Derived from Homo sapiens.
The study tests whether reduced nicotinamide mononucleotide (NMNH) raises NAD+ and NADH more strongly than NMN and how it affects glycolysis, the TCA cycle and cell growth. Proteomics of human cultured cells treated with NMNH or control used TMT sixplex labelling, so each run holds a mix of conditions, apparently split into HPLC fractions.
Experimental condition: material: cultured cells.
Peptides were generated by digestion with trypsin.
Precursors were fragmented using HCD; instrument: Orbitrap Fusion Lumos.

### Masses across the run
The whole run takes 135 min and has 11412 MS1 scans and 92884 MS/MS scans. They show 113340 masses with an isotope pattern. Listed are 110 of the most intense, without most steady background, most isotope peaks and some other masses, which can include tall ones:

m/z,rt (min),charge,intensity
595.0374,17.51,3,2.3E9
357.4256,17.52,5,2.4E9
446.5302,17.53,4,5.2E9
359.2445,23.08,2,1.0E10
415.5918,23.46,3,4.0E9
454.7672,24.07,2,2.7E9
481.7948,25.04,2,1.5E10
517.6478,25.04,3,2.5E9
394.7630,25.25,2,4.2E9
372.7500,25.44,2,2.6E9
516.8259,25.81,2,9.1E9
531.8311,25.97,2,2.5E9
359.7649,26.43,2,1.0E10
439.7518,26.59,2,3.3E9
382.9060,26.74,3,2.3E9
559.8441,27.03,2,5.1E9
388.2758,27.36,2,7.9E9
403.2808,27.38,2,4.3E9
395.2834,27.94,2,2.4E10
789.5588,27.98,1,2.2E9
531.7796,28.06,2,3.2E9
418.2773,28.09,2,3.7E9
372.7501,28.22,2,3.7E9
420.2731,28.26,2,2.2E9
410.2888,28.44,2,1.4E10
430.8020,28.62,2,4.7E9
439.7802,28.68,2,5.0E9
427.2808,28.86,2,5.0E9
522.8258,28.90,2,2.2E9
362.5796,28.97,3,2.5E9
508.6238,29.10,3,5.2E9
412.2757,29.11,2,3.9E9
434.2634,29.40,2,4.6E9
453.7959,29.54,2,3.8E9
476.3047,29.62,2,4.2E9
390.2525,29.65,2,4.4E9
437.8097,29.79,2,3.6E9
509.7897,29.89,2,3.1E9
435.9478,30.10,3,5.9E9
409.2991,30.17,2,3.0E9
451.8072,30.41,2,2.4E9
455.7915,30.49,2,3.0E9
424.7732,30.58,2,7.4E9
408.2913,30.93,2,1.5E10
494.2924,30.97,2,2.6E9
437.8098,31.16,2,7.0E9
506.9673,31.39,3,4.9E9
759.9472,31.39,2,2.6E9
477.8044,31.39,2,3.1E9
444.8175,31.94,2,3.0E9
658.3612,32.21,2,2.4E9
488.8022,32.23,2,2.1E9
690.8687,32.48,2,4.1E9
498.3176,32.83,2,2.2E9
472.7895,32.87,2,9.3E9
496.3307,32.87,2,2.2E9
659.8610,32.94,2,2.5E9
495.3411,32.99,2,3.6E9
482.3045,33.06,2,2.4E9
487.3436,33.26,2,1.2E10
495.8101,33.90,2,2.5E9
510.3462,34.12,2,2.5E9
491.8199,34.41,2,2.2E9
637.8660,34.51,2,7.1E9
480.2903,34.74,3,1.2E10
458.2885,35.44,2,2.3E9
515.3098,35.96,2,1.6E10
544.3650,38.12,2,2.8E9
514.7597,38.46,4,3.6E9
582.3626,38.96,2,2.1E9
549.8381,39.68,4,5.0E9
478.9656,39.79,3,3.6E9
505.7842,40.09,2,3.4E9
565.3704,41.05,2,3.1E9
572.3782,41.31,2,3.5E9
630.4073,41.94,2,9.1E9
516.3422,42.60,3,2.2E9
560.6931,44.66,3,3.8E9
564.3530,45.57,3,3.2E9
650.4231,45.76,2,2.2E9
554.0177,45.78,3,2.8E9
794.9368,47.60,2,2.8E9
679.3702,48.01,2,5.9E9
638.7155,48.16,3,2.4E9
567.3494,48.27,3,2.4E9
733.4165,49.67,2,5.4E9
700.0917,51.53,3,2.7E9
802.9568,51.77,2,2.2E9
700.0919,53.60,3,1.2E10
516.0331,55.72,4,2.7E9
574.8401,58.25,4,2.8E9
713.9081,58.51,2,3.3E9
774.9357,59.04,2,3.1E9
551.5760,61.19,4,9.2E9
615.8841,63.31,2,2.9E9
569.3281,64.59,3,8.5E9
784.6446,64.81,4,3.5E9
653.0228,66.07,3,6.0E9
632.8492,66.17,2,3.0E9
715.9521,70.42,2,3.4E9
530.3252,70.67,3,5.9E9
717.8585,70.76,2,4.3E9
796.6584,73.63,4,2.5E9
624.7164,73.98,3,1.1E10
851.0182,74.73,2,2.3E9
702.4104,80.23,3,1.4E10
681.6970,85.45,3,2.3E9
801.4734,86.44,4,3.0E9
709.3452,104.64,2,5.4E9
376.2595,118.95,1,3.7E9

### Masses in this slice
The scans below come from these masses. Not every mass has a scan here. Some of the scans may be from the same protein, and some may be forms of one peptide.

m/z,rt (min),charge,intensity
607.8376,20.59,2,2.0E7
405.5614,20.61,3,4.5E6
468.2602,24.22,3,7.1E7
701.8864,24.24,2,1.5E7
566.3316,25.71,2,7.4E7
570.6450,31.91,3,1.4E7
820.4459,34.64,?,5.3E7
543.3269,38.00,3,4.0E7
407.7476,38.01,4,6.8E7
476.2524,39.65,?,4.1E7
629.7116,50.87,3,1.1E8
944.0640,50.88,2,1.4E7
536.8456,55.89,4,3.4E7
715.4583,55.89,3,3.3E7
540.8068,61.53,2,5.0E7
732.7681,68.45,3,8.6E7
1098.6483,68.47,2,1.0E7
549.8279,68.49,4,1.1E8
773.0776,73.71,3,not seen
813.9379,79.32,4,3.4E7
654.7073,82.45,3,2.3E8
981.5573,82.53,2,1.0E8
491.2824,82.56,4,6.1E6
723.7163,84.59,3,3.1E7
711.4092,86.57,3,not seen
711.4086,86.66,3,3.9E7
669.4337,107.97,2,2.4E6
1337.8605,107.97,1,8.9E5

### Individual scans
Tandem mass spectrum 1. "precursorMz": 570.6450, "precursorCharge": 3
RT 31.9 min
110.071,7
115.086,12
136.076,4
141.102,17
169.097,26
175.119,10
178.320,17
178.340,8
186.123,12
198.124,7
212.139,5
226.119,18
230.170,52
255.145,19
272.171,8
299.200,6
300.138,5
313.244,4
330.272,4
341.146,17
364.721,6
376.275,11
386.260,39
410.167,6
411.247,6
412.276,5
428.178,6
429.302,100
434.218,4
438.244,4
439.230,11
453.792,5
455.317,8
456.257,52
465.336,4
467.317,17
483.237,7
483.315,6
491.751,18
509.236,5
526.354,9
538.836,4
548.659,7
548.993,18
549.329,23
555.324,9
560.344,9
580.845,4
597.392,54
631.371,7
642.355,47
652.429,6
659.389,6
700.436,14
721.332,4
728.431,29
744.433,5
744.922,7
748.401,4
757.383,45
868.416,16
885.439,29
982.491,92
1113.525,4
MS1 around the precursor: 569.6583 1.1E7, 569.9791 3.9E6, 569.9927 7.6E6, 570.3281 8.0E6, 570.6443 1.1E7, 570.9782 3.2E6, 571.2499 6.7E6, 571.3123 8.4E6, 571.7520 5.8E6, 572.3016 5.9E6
Explained peaks: 141.102 [int PA-28] | 169.097 [int PA] | 175.119 [y1] | 198.124 [int PQ-28] | 226.119 [int PQ] | 230.170 [intact tag] | 255.145 [y2-17] | 272.171 [y2] | 299.200 [b4^2] | 300.138 [int PAM] | 341.146 [int PQD] | 364.721 [b5^2] | 412.276 [b2-17] | 428.178 [int PQDS] | 429.302 [b2] | 434.218 [y8-18^2] | 438.244 [y4-18] | 439.230 [y4-17] | 455.317 [int K(+229.16)P] | 456.257 [y4] | 483.237 [y9-17^2] | 491.751 [y9^2] | 526.354 [b3] | 555.324 [y5] | 597.392 [b4] | 642.355 [y6] | 700.436 [a5] | 728.431 [b5] | 757.383 [y7] | 868.416 [y8-17] | 885.439 [y8] | 982.491 [y9] | 1113.525 [y10]
First choice: AK(+229.16)PAMPQDSVPSPR
Certainty: 0.99
From: ATP-citrate synthase (ACLY, P53396)

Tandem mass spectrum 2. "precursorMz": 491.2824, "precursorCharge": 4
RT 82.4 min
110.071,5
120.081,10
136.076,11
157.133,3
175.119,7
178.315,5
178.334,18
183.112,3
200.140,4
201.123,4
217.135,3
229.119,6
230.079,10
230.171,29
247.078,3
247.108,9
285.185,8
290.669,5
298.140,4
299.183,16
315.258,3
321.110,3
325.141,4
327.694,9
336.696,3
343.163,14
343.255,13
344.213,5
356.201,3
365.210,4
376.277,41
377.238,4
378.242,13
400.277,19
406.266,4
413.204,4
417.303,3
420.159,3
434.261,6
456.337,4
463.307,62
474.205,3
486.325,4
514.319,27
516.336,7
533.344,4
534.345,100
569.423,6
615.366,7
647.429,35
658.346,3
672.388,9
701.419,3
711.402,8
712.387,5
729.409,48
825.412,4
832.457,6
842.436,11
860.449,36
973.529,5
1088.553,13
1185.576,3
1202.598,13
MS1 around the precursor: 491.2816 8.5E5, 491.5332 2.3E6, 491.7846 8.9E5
Explained peaks: 201.123 [int LD-28] | 229.119 [int LD] | 230.079 [int DN] | 230.171 [intact tag] | 315.258 [a1] | 343.163 [int LDN] | 343.255 [b1] | 376.277 [y1] | 400.277 [b2] | 463.307 [y2] | 474.205 [int MLDN] | 486.325 [a3] | 514.319 [b3] | 516.336 [y3-18] | 534.345 [y3] | 615.366 [b4] | 647.429 [y4] | 672.388 [b5] | 701.419 [a6] | 711.402 [b6-18] | 712.387 [b6-17] | 729.409 [b6] | 832.457 [a7] | 842.436 [b7-18] | 860.449 [b7] | 973.529 [b8] | 1088.553 [b9] | 1185.576 [b10-17] | 1202.598 [b10]
First choice: (+229.16)-IGNTGGMLDNILASK(+229.16)
Certainty: 0.99
From: ATP-citrate synthase (ACLY, P53396)

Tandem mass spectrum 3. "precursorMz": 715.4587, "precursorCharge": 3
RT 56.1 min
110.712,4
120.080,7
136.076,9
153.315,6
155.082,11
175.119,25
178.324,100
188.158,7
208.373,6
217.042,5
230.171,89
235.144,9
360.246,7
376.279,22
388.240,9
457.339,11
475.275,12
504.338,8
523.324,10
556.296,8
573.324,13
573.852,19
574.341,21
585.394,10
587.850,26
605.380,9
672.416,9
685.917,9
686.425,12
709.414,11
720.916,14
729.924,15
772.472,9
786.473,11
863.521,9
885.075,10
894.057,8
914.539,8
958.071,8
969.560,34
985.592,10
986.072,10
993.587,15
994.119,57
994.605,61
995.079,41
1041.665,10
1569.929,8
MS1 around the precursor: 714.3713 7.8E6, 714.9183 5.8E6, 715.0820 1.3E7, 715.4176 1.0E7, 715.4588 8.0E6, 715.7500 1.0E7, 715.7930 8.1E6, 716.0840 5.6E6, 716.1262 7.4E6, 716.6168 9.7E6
Explained peaks: 230.171 [intact tag] | 376.279 [y1] | 457.339 [b2] | 504.338 [y2] | 585.394 [b3] | 885.075 [b11^2] | 894.057 [y11^2] | 1041.665 [b7]
First choice: K(+229.16)VQTILEK(+229.16)LEQK(+229.16)
Certainty: 0.75
Other possibilities: (+229.16)-KVQTILEK(+229.16)LEQK(+229.16), 0.05; none of these, 0.20
From: BAG family molecular chaperone regulator 3 (BAG3, O95817)

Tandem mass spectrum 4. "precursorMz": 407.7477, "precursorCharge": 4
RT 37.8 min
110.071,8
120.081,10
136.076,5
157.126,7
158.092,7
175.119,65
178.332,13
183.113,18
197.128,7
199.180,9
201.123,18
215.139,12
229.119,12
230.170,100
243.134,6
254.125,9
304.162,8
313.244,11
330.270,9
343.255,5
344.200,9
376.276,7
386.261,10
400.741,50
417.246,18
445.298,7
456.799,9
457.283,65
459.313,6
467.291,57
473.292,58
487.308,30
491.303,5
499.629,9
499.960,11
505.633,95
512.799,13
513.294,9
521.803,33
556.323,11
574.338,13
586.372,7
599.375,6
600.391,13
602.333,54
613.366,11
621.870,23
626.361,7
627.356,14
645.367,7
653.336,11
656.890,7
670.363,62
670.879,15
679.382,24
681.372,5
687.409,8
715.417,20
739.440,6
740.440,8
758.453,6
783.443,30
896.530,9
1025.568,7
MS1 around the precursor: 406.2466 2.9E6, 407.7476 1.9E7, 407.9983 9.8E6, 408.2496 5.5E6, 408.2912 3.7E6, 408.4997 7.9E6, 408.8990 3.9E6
Explained peaks: 158.092 [y1-17] | 175.119 [y1] | 201.123 [a2] | 215.139 [int EL-28] | 229.119 [b2] | 230.170 [intact tag] | 243.134 [int EL] | 304.162 [y2] | 344.200 [y5^2] | 400.741 [y6^2] | 417.246 [y3] | 445.298 [int DK(+229.16)-28] | 457.283 [y7^2] | 459.313 [int K(+229.16)E-28] | 467.291 [y9^3] | 473.292 [int DK(+229.16)] | 487.308 [int K(+229.16)E] | 505.633 [y10^3] | 512.799 [y8-18^2] | 513.294 [y8-17^2] | 521.803 [y8^2] | 556.323 [y4-17] | 586.372 [b3] | 600.391 [int K(+229.16)EL] | 602.333 [int DK(+229.16)E] | 670.363 [y5-17] | 715.417 [b4] | 783.443 [y6-17] | 896.530 [y7-17] | 1025.568 [y8-17]
First choice: IDK(+229.16)ELINRIER
Certainty: 0.99
From: Tryptophan--tRNA ligase, cytoplasmic (WARS1, P23381)

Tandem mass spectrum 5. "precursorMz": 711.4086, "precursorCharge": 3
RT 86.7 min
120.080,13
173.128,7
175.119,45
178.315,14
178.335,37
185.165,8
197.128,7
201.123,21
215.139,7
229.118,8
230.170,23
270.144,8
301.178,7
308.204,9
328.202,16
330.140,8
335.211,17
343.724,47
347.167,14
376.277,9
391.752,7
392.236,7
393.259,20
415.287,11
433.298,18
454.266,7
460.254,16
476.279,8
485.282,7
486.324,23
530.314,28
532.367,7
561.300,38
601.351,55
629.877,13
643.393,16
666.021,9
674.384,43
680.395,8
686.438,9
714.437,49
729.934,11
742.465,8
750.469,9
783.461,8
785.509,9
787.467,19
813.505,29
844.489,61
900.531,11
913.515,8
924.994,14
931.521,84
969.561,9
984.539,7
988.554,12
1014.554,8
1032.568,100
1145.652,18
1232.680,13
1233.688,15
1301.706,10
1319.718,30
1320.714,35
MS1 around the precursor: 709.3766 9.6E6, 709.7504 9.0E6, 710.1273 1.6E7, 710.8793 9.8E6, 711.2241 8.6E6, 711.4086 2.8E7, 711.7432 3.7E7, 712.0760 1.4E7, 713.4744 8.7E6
Explained peaks: 173.128 [int SL-28] | 175.119 [y1] | 197.128 [int LT-18] | 201.123 [int SL] | 215.139 [int LT] | 229.118 [int DL] | 230.170 [intact tag] | 301.178 [b4^2] | 330.140 [y3-17] | 347.167 [y3] | 415.287 [int GK(+229.16)] | 460.254 [y4] | 485.282 [b8-18^2] | 486.324 [b3] | 530.314 [int GK(+229.16)D] | 561.300 [y5] | 601.351 [b4] | 674.384 [y6] | 686.438 [a5] | 714.437 [b5] | 785.509 [a6] | 787.467 [y7] | 813.505 [b6] | 844.489 [y8] | 900.531 [b7] | 913.515 [y9-18] | 931.521 [y9] | 969.561 [b8-18] | 1014.554 [y10-18] | 1032.568 [y10] | 1145.652 [y11] | 1232.680 [y12] | 1233.688 [y12 13C] | 1301.706 [y13-18] | 1319.718 [y13] | 1320.714 [y13 13C]
First choice: AGK(+229.16)DLVSSLTSGLLTIGDR
Certainty: 0.99
From: ATP-citrate synthase (ACLY, P53396)

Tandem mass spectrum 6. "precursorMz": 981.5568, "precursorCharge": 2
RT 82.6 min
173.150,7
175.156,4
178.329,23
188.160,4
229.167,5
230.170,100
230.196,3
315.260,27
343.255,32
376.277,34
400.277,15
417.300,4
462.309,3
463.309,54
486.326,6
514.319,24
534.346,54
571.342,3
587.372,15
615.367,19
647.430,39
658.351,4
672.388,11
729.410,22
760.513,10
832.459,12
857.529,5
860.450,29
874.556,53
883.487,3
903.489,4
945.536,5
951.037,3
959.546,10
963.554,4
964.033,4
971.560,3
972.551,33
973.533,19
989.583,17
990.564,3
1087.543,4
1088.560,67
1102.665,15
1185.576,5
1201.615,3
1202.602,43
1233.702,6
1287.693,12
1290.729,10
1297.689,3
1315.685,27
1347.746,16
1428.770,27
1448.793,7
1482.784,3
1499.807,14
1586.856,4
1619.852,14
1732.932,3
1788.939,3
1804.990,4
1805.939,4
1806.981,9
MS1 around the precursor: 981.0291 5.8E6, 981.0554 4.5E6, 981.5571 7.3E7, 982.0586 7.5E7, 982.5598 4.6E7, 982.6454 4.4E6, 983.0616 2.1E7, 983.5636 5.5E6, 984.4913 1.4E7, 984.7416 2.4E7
The same neutral mass as scan 2, at another charge and at about the same time. Recurring here: scan 2's b7, b8, b9, b10, y1, y2, y3 and y4.
Explained peaks: 230.170 [intact tag] | 315.260 [a1] | 343.255 [b1] | 376.277 [y1] | 400.277 [b2] | 463.309 [y2] | 486.326 [a3] | 514.319 [b3] | 534.346 [y3] | 587.372 [a4] | 615.367 [b4] | 647.430 [y4] | 672.388 [b5] | 729.410 [b6] | 760.513 [y5] | 832.459 [a7] | 857.529 [y6-17] | 860.450 [b7] | 874.556 [y6] | 945.536 [a8] | 972.551 [p-18^2] | 973.533 [b8] | 989.583 [y7] | 1088.560 [b9] | 1102.665 [y8] | 1185.576 [b10-17] | 1202.602 [b10] | 1233.702 [y9] | 1287.693 [a11] | 1290.729 [y10] | 1297.689 [b11-18] | 1315.685 [b11] | 1347.746 [y11] | 1428.770 [b12] | 1448.793 [y12] | 1482.784 [b13-17] | 1499.807 [b13] | 1586.856 [b14] | 1619.852 [y14]
First choice: (+229.16)-IGNTGGMLDNILASK(+229.16)
Certainty: 0.99
From: ATP-citrate synthase (ACLY, P53396)

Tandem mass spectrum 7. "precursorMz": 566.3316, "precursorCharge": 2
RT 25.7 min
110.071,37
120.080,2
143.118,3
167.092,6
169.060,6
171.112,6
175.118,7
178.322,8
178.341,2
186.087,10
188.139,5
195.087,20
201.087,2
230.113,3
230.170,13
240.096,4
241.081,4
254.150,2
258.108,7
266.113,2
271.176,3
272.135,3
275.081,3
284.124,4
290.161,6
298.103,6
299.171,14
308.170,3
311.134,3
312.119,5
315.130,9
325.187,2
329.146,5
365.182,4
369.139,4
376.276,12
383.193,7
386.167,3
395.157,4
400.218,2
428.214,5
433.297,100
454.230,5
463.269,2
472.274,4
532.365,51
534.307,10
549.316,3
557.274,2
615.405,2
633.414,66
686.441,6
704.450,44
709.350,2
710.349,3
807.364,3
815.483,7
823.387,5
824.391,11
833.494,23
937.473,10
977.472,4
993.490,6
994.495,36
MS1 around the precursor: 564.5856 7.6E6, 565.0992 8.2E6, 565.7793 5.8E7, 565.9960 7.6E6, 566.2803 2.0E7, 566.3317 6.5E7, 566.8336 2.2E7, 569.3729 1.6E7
Explained peaks: 143.118 [a2] | 171.112 [b2] | 186.087 [int GQ] | 201.087 [int EA] | 230.113 [int QE-28] | 230.170 [intact tag] | 240.096 [int QE-18] | 258.108 [int QE] | 271.176 [a3] | 299.171 [b3] | 311.134 [int QEA-18] | 315.130 [int GQE] | 329.146 [int QEA] | 376.276 [y1] | 386.167 [int GQEA] | 400.218 [a4] | 428.214 [b4] | 433.297 [y2] | 472.274 [y7-18^2] | 532.365 [y3] | 615.405 [y4-18] | 633.414 [y4] | 686.441 [y5-18] | 704.450 [y5] | 815.483 [y6-18] | 833.494 [y6]
First choice: LGQEATVGK(+229.16)
Certainty: 0.99
From: ATP-citrate synthase (ACLY, P53396)

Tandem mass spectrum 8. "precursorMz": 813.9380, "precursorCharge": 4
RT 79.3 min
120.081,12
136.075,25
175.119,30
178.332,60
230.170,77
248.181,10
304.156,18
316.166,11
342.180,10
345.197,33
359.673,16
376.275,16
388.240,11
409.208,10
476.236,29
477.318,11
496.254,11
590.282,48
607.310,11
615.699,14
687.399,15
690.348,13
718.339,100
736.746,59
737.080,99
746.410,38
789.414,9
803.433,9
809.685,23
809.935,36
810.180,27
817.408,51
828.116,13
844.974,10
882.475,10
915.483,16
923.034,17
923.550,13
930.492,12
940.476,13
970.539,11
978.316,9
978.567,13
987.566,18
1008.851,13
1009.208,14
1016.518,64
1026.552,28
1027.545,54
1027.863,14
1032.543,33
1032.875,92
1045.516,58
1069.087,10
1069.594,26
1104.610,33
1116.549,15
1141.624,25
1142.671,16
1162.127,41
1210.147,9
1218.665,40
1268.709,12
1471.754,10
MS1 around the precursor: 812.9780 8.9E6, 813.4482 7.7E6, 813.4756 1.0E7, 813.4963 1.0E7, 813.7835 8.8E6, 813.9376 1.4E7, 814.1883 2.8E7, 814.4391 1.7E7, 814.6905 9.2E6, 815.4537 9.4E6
Explained peaks: 120.081 [immonium F] | 136.075 [immonium Y] | 175.119 [y1] | 230.170 [intact tag] | 316.166 [y3-17] | 342.180 [int NQV] | 345.197 [b1] | 476.236 [b2] | 496.254 [y4] | 590.282 [b3] | 615.699 [y11^3] | 687.399 [y9^2] | 690.348 [a4] | 718.339 [b4] | 736.746 [y14^3] | 737.080 [y14^3 13C] | 746.410 [b13^3] | 789.414 [a5] | 809.685 [p-17^4] | 809.935 [p-17^4 13C] | 810.180 [p-17^4 13C2] | 817.408 [b5] | 923.034 [y11^2] | 930.492 [b6] | 940.476 [b12^2] | 978.567 [y12-18^2] | 987.566 [y12^2] | 1016.518 [y8] | 1045.516 [b7] | 1069.087 [y13^2] | 1104.610 [y14^2] | 1116.549 [b8] | 1162.127 [y15^2] | 1210.147 [y16-17^2] | 1218.665 [y16^2]
First choice: (+229.16)-DMNQVLDAYENK(+229.16)K(+229.16)PFYLYTGR
Certainty: 0.99
From: Tryptophan--tRNA ligase, cytoplasmic (WARS1, P23381)

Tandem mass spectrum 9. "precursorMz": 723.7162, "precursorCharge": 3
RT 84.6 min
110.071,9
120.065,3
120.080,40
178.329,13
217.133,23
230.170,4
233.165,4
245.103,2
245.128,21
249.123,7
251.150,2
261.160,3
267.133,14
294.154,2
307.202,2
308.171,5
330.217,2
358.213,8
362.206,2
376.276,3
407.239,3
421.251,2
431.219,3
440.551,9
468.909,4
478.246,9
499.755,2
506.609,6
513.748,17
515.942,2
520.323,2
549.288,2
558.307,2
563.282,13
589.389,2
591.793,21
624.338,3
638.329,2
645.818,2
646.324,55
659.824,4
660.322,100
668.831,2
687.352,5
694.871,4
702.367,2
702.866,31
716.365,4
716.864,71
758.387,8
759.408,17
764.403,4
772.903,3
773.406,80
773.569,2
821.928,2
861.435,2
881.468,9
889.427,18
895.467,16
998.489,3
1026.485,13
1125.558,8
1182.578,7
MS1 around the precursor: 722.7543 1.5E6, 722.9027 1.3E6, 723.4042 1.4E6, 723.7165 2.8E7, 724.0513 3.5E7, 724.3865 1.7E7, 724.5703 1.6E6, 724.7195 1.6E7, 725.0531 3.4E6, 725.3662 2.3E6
Explained peaks: 110.071 [immonium H] | 120.065 [y1] | 120.080 [immonium F] | 217.133 [int PF-28] | 230.170 [intact tag] | 233.165 [int FI-28] | 245.128 [int PF] | 249.123 [y2-18] | 251.150 [int HL] | 261.160 [int FI] | 267.133 [y2] | 294.154 [int HVG] | 308.171 [int GHL] | 358.213 [int IPF] | 362.206 [y3-18] | 407.239 [int VGHL] | 513.748 [b8^2] | 558.307 [b4] | 563.282 [b9^2] | 591.793 [b10^2] | 624.338 [y5] | 660.322 [b11^2] | 687.352 [b5] | 716.864 [b12^2] | 758.387 [b6] | 764.403 [b13-18^2] | 773.406 [b13^2] | 821.928 [b14^2] | 861.435 [a7] | 889.427 [b7] | 895.467 [b15^2] | 998.489 [a8] | 1026.485 [b8] | 1125.558 [b9] | 1182.578 [b10]
First choice: (+229.16)-GPSSEAMHVGHLIPFIFT
Certainty: 0.99
From: Tryptophan--tRNA ligase, cytoplasmic (WARS1, P23381)

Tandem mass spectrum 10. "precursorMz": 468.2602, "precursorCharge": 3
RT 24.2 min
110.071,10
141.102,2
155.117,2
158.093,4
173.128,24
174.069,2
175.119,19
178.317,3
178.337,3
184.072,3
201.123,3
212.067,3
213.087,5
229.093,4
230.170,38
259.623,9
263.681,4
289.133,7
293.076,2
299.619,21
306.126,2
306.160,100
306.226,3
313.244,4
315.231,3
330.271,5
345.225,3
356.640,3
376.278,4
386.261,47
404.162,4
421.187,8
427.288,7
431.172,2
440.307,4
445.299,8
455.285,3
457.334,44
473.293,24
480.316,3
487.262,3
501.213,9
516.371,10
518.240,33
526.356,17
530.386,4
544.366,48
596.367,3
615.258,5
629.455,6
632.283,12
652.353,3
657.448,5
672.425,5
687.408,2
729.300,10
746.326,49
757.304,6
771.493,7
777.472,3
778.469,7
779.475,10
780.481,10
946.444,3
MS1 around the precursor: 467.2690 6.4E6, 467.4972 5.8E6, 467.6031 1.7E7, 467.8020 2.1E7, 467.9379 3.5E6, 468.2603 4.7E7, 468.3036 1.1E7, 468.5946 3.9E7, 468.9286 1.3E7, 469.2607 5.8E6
Explained peaks: 158.093 [y1-17] | 173.128 [int SI-28] | 175.119 [y1] | 201.123 [int SI] | 213.087 [int PD] | 229.093 [int NN] | 230.170 [intact tag] | 259.623 [y4^2] | 263.681 [b3-18^2] | 289.133 [y2-17] | 306.160 [y2] | 404.162 [y3-17] | 421.187 [y3] | 427.288 [int K(+229.16)S-18] | 440.307 [b2-17] | 445.299 [int K(+229.16)S] | 457.334 [b2] | 501.213 [y4-17] | 516.371 [a3] | 518.240 [y4] | 526.356 [b3-18] | 544.366 [b3] | 615.258 [y5-17] | 629.455 [a4] | 632.283 [y5] | 652.353 [y9^2] | 657.448 [b4] | 672.425 [int K(+229.16)SIN] | 729.300 [y6-17] | 746.326 [y6] | 771.493 [b5] | 946.444 [y8]
First choice: VK(+229.16)SINNPDMR
Certainty: 0.99
From: ATP-citrate synthase (ACLY, P53396)

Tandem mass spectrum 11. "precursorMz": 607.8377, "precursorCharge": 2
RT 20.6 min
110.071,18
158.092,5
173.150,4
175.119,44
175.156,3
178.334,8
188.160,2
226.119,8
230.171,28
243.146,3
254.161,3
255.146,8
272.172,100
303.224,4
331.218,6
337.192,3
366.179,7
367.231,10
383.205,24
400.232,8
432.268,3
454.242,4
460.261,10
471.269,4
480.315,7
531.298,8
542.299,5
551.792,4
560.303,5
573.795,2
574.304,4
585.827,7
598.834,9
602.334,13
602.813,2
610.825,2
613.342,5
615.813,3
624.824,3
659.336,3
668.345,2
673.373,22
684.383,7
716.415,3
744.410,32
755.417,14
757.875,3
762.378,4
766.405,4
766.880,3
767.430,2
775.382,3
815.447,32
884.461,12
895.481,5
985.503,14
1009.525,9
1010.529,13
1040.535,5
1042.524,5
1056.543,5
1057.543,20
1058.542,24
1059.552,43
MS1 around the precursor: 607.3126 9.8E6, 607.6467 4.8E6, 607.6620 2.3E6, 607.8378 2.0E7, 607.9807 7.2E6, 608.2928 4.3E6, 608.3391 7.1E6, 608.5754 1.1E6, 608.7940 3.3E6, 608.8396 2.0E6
Explained peaks: 158.092 [y1-17] | 175.119 [y1] | 230.171 [intact tag] | 303.224 [a1] | 331.218 [b1] | 383.205 [y3-17] | 400.232 [y3] | 432.268 [a2] | 454.242 [y4-17] | 460.261 [b2] | 471.269 [y4] | 531.298 [b3] | 598.834 [p-18^2] | 602.334 [b4] | 613.342 [y6] | 673.373 [b5] | 684.383 [y7] | 716.415 [a6] | 744.410 [b6] | 755.417 [y8] | 815.447 [b7] | 884.461 [y9]
First choice: (+229.16)-TEAAAAAPQR
Certainty: 0.95
Other possibilities: (+229.16)-TEAAAAAQPR, 0.05
From: BAG family molecular chaperone regulator 3 (BAG3, O95817)

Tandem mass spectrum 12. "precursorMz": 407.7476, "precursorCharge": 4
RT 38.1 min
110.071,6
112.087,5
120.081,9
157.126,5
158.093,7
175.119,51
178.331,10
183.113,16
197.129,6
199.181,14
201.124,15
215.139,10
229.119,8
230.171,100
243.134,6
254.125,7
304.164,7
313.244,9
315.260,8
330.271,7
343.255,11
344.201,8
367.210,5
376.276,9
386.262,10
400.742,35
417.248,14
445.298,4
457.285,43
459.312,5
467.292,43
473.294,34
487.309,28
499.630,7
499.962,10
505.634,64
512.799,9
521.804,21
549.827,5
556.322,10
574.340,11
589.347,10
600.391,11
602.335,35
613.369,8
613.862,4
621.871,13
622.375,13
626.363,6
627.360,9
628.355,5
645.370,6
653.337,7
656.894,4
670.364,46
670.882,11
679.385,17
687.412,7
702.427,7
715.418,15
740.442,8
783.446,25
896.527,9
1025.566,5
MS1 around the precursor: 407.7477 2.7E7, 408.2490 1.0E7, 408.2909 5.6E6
Same precursor as scan 4 and at about the same time. Shared peaks include scan 4's y2, y3, y5^2, y6^2, y7^2, y8^2, y9^3 and y10^3.
Explained peaks: 112.087 [immonium R-17] | 158.093 [y1-17] | 175.119 [y1] | 201.124 [a2] | 215.139 [int EL-28] | 229.119 [b2] | 230.171 [intact tag] | 243.134 [int EL] | 304.164 [y2] | 344.201 [y5^2] | 400.742 [y6^2] | 417.248 [y3] | 445.298 [int DK(+229.16)-28] | 457.285 [y7^2] | 459.312 [int K(+229.16)E-28] | 467.292 [y9^3] | 473.294 [int DK(+229.16)] | 487.309 [int K(+229.16)E] | 505.634 [y10^3] | 512.799 [y8-18^2] | 521.804 [y8^2] | 556.322 [y4-17] | 600.391 [int K(+229.16)EL] | 602.335 [int DK(+229.16)E] | 670.364 [y5-17] | 715.418 [b4] | 783.446 [y6-17] | 896.527 [y7-17] | 1025.566 [y8-17]
First choice: IDK(+229.16)ELINRIER
Certainty: 0.99
From: Tryptophan--tRNA ligase, cytoplasmic (WARS1, P23381)

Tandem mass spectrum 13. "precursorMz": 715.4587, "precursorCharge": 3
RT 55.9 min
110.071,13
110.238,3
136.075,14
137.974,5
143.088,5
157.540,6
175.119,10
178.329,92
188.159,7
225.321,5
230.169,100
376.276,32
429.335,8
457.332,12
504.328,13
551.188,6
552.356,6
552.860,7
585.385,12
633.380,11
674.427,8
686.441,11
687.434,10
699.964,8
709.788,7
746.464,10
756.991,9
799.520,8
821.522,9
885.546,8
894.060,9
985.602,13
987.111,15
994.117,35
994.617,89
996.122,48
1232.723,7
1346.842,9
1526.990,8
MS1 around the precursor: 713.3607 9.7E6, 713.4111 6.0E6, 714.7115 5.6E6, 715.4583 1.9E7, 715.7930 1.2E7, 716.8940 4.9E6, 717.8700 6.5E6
Explained peaks: 230.169 [intact tag] | 376.276 [y1] | 429.335 [a2] | 457.332 [b2] | 504.328 [y2] | 552.356 [y5^2] | 552.860 [y5^2 13C] | 585.385 [b3] | 633.380 [y3] | 686.441 [b4] | 699.964 [b8^2] | 709.788 [p-17^3] | 746.464 [y4] | 799.520 [b5] | 885.546 [y11-17^2] | 894.060 [y11^2]
First choice: K(+229.16)VQTILEK(+229.16)LEQK(+229.16)
Certainty: 0.90
Other possibilities: (+229.16)-KVQTILEK(+229.16)LEQK(+229.16), 0.10
From: BAG family molecular chaperone regulator 3 (BAG3, O95817)

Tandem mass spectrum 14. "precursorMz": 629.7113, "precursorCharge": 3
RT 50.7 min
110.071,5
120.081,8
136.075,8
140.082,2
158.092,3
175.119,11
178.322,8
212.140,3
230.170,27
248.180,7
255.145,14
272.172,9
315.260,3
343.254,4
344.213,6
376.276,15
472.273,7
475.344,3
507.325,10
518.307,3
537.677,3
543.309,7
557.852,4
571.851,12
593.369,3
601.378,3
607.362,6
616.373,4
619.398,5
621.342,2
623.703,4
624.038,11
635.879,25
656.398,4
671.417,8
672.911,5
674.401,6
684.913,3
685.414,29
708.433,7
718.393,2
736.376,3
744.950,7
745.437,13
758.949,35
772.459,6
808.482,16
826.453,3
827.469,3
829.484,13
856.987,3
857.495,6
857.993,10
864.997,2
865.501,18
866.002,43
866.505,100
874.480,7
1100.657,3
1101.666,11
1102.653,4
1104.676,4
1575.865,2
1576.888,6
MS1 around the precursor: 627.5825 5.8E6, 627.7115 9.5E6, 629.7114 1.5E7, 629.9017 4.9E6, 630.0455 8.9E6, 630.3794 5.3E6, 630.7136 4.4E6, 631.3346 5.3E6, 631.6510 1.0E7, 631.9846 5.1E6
Explained peaks: 120.081 [immonium F] | 158.092 [y1-17] | 175.119 [y1] | 230.170 [intact tag] | 255.145 [y2-17] | 272.172 [y2] | 344.213 [b1] | 472.273 [b2] | 507.325 [b5^2] | 518.307 [y4] | 543.309 [b3] | 571.851 [b6^2] | 607.362 [b7^2] | 616.373 [y9^2] | 623.703 [p-18^3] | 624.038 [p-17^3] | 635.879 [b8^2] | 656.398 [b4] | 672.911 [y10^2] | 674.401 [y6] | 685.414 [b9^2] | 708.433 [y11^2] | 745.437 [y7] | 758.949 [b10^2] | 772.459 [y12^2] | 808.482 [b11^2] | 874.480 [y8]
First choice: (+229.16)-NQALK(+229.16)EAGVFVPR
Certainty: 0.99
From: ATP-citrate synthase (ACLY, P53396)

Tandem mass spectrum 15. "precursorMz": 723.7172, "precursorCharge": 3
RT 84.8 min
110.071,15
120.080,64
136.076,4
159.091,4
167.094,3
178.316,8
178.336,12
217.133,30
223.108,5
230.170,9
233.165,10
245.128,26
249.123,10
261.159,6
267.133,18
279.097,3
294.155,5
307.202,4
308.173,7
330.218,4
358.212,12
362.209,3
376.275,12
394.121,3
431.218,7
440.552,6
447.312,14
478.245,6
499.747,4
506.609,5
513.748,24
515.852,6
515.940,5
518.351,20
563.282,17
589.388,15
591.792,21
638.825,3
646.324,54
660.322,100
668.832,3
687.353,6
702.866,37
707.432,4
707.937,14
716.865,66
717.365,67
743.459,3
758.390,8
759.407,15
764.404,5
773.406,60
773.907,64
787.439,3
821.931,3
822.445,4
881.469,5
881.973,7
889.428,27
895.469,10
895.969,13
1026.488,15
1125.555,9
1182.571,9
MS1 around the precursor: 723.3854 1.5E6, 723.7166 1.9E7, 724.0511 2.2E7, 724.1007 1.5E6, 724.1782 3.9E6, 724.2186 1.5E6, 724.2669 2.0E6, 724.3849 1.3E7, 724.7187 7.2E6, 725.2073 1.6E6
The same precursor as scan 9 and at about the same time. The peaks in common include scan 9's b10, b10^2, b11^2, b12^2, b13^2, b14^2, b15^2 and y2.
Explained peaks: 110.071 [immonium H] | 120.080 [immonium F] | 217.133 [int PF-28] | 230.170 [intact tag] | 233.165 [int FI-28] | 245.128 [int PF] | 249.123 [y2-18] | 261.159 [int FI] | 267.133 [y2] | 294.155 [int HVG] | 308.173 [int GHL] | 358.212 [int IPF] | 362.209 [y3-18] | 431.218 [int HVGH] | 513.748 [b8^2] | 563.282 [b9^2] | 591.792 [b10^2] | 660.322 [b11^2] | 687.353 [b5] | 716.865 [b12^2] | 717.365 [b12^2 13C] | 758.390 [b6] | 764.404 [b13-18^2] | 773.406 [b13^2] | 773.907 [b13^2 13C] | 821.931 [b14^2] | 889.428 [b7] | 895.469 [b15^2] | 895.969 [b15^2 13C] | 1026.488 [b8] | 1125.555 [b9] | 1182.571 [b10]
First choice: (+229.16)-GPSSEAMHVGHLIPFIFT
Certainty: 0.98
From: Tryptophan--tRNA ligase, cytoplasmic (WARS1, P23381)

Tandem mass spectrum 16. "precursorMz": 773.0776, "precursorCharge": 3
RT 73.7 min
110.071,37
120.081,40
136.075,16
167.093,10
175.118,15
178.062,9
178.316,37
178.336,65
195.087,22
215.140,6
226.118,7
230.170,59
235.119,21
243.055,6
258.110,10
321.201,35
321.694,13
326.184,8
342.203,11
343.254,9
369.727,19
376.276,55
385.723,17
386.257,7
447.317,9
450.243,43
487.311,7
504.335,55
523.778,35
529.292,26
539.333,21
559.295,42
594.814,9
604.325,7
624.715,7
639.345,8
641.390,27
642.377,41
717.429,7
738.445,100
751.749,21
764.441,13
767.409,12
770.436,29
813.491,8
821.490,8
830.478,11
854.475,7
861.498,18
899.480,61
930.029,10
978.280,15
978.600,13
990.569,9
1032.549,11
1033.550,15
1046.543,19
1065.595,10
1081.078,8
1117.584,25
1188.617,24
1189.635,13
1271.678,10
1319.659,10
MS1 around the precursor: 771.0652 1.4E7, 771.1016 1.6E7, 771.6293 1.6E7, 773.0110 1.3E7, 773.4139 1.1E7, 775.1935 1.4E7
Explained peaks: 110.071 [immonium H] | 120.081 [immonium F] | 230.170 [intact tag] | 235.119 [int PH] | 258.110 [int QE] | 321.201 [y3^2] | 369.727 [y4^2] | 376.276 [y1] | 487.311 [y2-17] | 504.335 [y2] | 529.292 [b3] | 641.390 [y3] | 642.377 [b4] | 738.445 [y4] | 751.749 [p-64^3] | 767.409 [p-17^3] | 770.436 [b5] | 899.480 [b6] | 1046.543 [b7] | 1117.584 [b8] | 1188.617 [b9] | 1271.678 [y9] | 1319.659 [b10]
First choice: (+229.16)-GNQLQEFAAMLM(+15.99)PHQK(+229.16)
Certainty: 0.85
Other possibilities: (+229.16)-GNQLQEFAAM(+15.99)LMPHQK(+229.16), 0.15
From: COP9 signalosome complex subunit 4 (COPS4, Q9BT78)

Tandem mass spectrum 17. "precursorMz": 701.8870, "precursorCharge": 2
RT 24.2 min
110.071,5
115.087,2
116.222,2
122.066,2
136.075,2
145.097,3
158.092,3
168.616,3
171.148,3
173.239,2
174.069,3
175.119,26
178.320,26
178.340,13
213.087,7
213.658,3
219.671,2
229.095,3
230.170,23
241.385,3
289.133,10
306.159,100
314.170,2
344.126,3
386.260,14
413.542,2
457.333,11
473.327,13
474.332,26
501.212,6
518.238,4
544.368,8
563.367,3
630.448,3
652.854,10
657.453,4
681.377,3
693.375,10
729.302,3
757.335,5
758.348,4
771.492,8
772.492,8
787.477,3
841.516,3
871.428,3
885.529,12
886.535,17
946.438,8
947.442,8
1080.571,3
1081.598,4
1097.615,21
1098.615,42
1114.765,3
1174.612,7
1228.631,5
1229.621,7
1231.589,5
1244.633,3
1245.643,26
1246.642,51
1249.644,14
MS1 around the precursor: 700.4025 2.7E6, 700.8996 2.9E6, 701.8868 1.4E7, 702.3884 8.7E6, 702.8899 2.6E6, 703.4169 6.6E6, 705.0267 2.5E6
The same neutral mass as scan 10, in a different charge state and at about the same time. Recurring here: scan 10's b2, b3, b4, b5, y1, y2, y4 and y8.
Explained peaks: 158.092 [y1-17] | 175.119 [y1] | 230.170 [intact tag] | 289.133 [y2-17] | 306.159 [y2] | 344.126 [int PDM] | 457.333 [b2] | 501.212 [y4-17] | 518.238 [y4] | 544.368 [b3] | 657.453 [b4] | 693.375 [p-17^2] | 729.302 [y6-17] | 771.492 [b5] | 772.492 [b5 13C] | 885.529 [b6] | 946.438 [y8] | 947.442 [y8 13C] | 1097.615 [b8]
First choice: VK(+229.16)SINNPDMR
Certainty: 0.99
From: ATP-citrate synthase (ACLY, P53396)

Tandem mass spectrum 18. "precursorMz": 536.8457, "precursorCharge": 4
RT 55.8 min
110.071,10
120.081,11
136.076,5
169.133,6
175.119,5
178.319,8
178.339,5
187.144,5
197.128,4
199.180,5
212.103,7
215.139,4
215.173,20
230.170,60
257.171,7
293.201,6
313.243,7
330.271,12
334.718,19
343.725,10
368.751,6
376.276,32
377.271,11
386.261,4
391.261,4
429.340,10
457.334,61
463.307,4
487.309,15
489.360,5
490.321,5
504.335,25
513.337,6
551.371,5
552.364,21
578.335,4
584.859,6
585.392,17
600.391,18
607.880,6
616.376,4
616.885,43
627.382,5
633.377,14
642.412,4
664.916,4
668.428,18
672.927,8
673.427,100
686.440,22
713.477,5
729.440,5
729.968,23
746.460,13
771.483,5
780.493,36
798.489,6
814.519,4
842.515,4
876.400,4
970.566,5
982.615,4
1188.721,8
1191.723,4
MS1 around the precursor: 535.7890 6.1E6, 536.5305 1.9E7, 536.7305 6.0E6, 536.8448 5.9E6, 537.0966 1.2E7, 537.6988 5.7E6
The same neutral mass as scan 13, in a different charge state and at about the same time. Recurring here: scan 13's b2, b3, b4, y1, y2, y3, y4 and y5^2.
Explained peaks: 187.144 [int TI-28] | 197.128 [int TI-18] | 215.139 [int TI] | 230.170 [intact tag] | 293.201 [b3^2] | 330.271 [a1] | 334.718 [b4-18^2] | 343.725 [b4^2] | 376.276 [y1] | 391.261 [b5-18^2] | 429.340 [a2] | 457.334 [b2] | 487.309 [y2-17] | 504.335 [y2] | 552.364 [y5^2] | 585.392 [b3] | 600.391 [int LEK(+229.16)] | 607.880 [y6-18^2] | 616.885 [y6^2] | 633.377 [y3] | 664.916 [y7-17^2] | 668.428 [b4-18] | 673.427 [y7^2] | 686.440 [b4] | 713.477 [int ILEK(+229.16)] | 729.440 [y4-17] | 729.968 [y8^2] | 746.460 [y4] | 771.483 [y9-18^2] | 780.493 [y9^2]
First choice: K(+229.16)VQTILEK(+229.16)LEQK(+229.16)
Certainty: 0.99
From: BAG family molecular chaperone regulator 3 (BAG3, O95817)

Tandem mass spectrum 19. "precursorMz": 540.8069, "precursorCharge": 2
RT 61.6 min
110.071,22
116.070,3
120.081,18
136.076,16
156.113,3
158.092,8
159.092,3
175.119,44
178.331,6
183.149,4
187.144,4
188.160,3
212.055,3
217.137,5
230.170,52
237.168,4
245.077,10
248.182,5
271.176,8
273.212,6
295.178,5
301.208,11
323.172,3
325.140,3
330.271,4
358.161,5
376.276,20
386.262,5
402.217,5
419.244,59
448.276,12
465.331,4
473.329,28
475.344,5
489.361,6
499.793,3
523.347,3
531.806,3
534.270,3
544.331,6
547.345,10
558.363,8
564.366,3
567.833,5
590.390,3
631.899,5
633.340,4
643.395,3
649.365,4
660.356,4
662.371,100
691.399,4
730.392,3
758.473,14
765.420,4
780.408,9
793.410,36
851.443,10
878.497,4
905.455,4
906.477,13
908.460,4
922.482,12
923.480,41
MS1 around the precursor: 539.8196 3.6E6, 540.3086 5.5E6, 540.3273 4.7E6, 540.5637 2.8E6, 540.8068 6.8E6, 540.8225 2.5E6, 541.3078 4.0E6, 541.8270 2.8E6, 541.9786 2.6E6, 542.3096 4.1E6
Explained peaks: 120.081 [immonium F] | 158.092 [y1-17] | 175.119 [y1] | 230.170 [intact tag] | 271.176 [y2-17] | 273.212 [a1] | 301.208 [b1] | 402.217 [y3-17] | 419.244 [y3] | 448.276 [b2] | 531.806 [p-18^2] | 534.270 [y4] | 547.345 [b3] | 633.340 [y5] | 662.371 [b4] | 765.420 [a5] | 780.408 [y6] | 793.410 [b5]
First choice: (+229.16)-AFVDMLR
Certainty: 0.99
From: ATP-citrate synthase (ACLY, P53396)

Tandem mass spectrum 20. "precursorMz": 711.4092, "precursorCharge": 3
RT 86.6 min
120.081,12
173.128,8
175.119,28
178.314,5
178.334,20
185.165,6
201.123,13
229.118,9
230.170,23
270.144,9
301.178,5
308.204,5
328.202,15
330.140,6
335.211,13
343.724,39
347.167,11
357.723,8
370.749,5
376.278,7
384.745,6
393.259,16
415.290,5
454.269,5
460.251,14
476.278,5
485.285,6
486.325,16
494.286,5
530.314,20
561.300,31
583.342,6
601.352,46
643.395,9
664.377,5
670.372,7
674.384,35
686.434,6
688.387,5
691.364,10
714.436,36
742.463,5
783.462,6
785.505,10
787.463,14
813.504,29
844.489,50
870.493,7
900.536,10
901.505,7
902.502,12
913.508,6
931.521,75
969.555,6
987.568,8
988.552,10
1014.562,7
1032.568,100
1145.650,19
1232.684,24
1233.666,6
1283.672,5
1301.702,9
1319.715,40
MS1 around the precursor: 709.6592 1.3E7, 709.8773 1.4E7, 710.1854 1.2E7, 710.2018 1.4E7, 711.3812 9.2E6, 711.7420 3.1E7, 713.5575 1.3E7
Same precursor as scan 5 and at about the same time. Recurring here: that scan's y6, y7, y8, y9, y10, y11, y12 and y13.
Explained peaks: 173.128 [int SL-28] | 175.119 [y1] | 201.123 [int SL] | 229.118 [int DL] | 230.170 [intact tag] | 301.178 [b4^2] | 330.140 [y3-17] | 347.167 [y3] | 357.723 [b5^2] | 415.290 [int GK(+229.16)] | 460.251 [y4] | 485.285 [b8-18^2] | 486.325 [b3] | 494.286 [b8^2] | 530.314 [int GK(+229.16)D] | 561.300 [y5] | 583.342 [b4-18] | 601.352 [b4] | 643.395 [int GK(+229.16)DL] | 664.377 [b12-18^2] | 674.384 [y6] | 714.436 [b5] | 785.505 [a6] | 787.463 [y7] | 813.504 [b6] | 844.489 [y8] | 900.536 [b7] | 913.508 [y9-18] | 931.521 [y9] | 969.555 [b8-18] | 987.568 [b8] | 1014.562 [y10-18] | 1032.568 [y10] | 1145.650 [y11] | 1232.684 [y12] | 1301.702 [y13-18] | 1319.715 [y13]
First choice: AGK(+229.16)DLVSSLTSGLLTIGDR
Certainty: 0.99
From: ATP-citrate synthase (ACLY, P53396)

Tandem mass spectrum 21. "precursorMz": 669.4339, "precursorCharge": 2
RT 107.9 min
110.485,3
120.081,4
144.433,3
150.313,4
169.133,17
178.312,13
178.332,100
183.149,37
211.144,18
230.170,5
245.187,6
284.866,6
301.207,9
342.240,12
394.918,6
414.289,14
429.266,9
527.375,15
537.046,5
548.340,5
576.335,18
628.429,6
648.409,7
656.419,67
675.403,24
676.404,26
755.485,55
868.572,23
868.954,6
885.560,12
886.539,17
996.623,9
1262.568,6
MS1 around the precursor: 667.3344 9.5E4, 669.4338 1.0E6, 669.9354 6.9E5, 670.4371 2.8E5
Explained peaks: 230.170 [intact tag] | 245.187 [y2] | 301.207 [b1] | 342.240 [y3] | 414.289 [b2] | 527.375 [b3] | 656.419 [b4] | 755.485 [b5] | 868.572 [b6] | 996.623 [b7]
First choice: (+229.16)-ALIEVLQPLI
Certainty: 0.99
From: Tryptophan--tRNA ligase, cytoplasmic (WARS1, P23381)

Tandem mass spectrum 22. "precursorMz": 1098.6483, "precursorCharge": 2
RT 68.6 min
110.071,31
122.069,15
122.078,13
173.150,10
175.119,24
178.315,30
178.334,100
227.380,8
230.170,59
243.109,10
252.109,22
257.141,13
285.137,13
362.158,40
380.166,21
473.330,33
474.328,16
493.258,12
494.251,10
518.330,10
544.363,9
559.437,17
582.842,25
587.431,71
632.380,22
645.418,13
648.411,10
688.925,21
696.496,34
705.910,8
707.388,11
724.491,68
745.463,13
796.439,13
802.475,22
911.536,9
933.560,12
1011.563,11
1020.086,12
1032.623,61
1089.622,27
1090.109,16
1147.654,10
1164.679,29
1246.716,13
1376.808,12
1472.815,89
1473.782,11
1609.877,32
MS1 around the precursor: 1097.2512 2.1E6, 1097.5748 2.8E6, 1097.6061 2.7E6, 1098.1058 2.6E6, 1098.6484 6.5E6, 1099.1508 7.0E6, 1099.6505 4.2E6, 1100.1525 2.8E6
Explained peaks: 110.071 [immonium H] | 175.119 [y1] | 230.170 [intact tag] | 559.437 [a1] | 587.431 [b1] | 632.380 [b7^2] | 688.925 [b8^2] | 696.496 [a2] | 707.388 [y6] | 724.491 [b2] | 745.463 [b9^2] | 796.439 [y14-18^2] | 802.475 [b10^2] | 911.536 [b12^2] | 933.560 [y8] | 1032.623 [y9] | 1147.654 [y10] | 1164.679 [b6] | 1246.716 [y11] | 1472.815 [y13] | 1609.877 [y14]
First choice: (+229.16)-K(+229.16)HPEVDVLINFASLR
Certainty: 0.99
From: ATP-citrate synthase (ACLY, P53396)

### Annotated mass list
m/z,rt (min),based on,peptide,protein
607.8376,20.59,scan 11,(+229.16)-TEAAAAAPQR,BAG3
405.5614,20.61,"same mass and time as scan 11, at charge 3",(+229.16)-TEAAAAAPQR,BAG3
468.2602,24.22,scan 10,VK(+229.16)SINNPDMR,ACLY
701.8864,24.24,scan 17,VK(+229.16)SINNPDMR,ACLY
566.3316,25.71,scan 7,LGQEATVGK(+229.16),ACLY
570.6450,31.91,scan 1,AK(+229.16)PAMPQDSVPSPR,ACLY
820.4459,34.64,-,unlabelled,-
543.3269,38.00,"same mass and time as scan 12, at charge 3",IDK(+229.16)ELINRIER,WARS1
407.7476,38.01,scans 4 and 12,IDK(+229.16)ELINRIER,WARS1
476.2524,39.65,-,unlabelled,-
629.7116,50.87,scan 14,(+229.16)-NQALK(+229.16)EAGVFVPR,ACLY
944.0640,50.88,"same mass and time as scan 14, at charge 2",(+229.16)-NQALK(+229.16)EAGVFVPR,ACLY
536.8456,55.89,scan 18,K(+229.16)VQTILEK(+229.16)LEQK(+229.16),BAG3
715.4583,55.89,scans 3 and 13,K(+229.16)VQTILEK(+229.16)LEQK(+229.16) (site uncertain),BAG3
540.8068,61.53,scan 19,(+229.16)-AFVDMLR,ACLY
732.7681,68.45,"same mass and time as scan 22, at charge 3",(+229.16)-K(+229.16)HPEVDVLINFASLR,ACLY
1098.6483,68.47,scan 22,(+229.16)-K(+229.16)HPEVDVLINFASLR,ACLY
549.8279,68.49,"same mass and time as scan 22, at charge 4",(+229.16)-K(+229.16)HPEVDVLINFASLR,ACLY
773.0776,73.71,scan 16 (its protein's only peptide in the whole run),(+229.16)-GNQLQEFAAMLM(+15.99)PHQK(+229.16) (site uncertain),COPS4 (rests on one peptide)
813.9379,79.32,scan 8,(+229.16)-DMNQVLDAYENK(+229.16)K(+229.16)PFYLYTGR,WARS1
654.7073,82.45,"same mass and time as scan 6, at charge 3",(+229.16)-IGNTGGMLDNILASK(+229.16),ACLY
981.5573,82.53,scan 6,(+229.16)-IGNTGGMLDNILASK(+229.16),ACLY
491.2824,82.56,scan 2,(+229.16)-IGNTGGMLDNILASK(+229.16),ACLY
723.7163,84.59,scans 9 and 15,(+229.16)-GPSSEAMHVGHLIPFIFT,WARS1
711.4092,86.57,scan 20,AGK(+229.16)DLVSSLTSGLLTIGDR,ACLY
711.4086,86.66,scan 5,AGK(+229.16)DLVSSLTSGLLTIGDR,ACLY
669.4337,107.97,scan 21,(+229.16)-ALIEVLQPLI,WARS1
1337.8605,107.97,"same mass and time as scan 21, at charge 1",(+229.16)-ALIEVLQPLI,WARS1

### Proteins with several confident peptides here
- Scans 1, 2, 5, 6, 7, 10, 14, 17, 19, 20 and 22: 8 peptides of ATP-citrate synthase (ACLY, P53396). These scans cover residues 89-97, 470-483, 562-576, 636-650, 776-788, 916-934, 977-986 and 1032-1038 of its 1101 residues.
- Scans 3, 11, 13 and 18: 2 peptides of BAG family molecular chaperone regulator 3 (BAG3, O95817). These scans cover residues 124-133 and 486-497 of its 575 residues.
- Scans 4, 8, 9, 12, 15 and 21: 4 peptides of Tryptophan--tRNA ligase, cytoplasmic (WARS1, P23381). These scans cover residues 112-122, 142-180 and 433-442 of its 471 residues.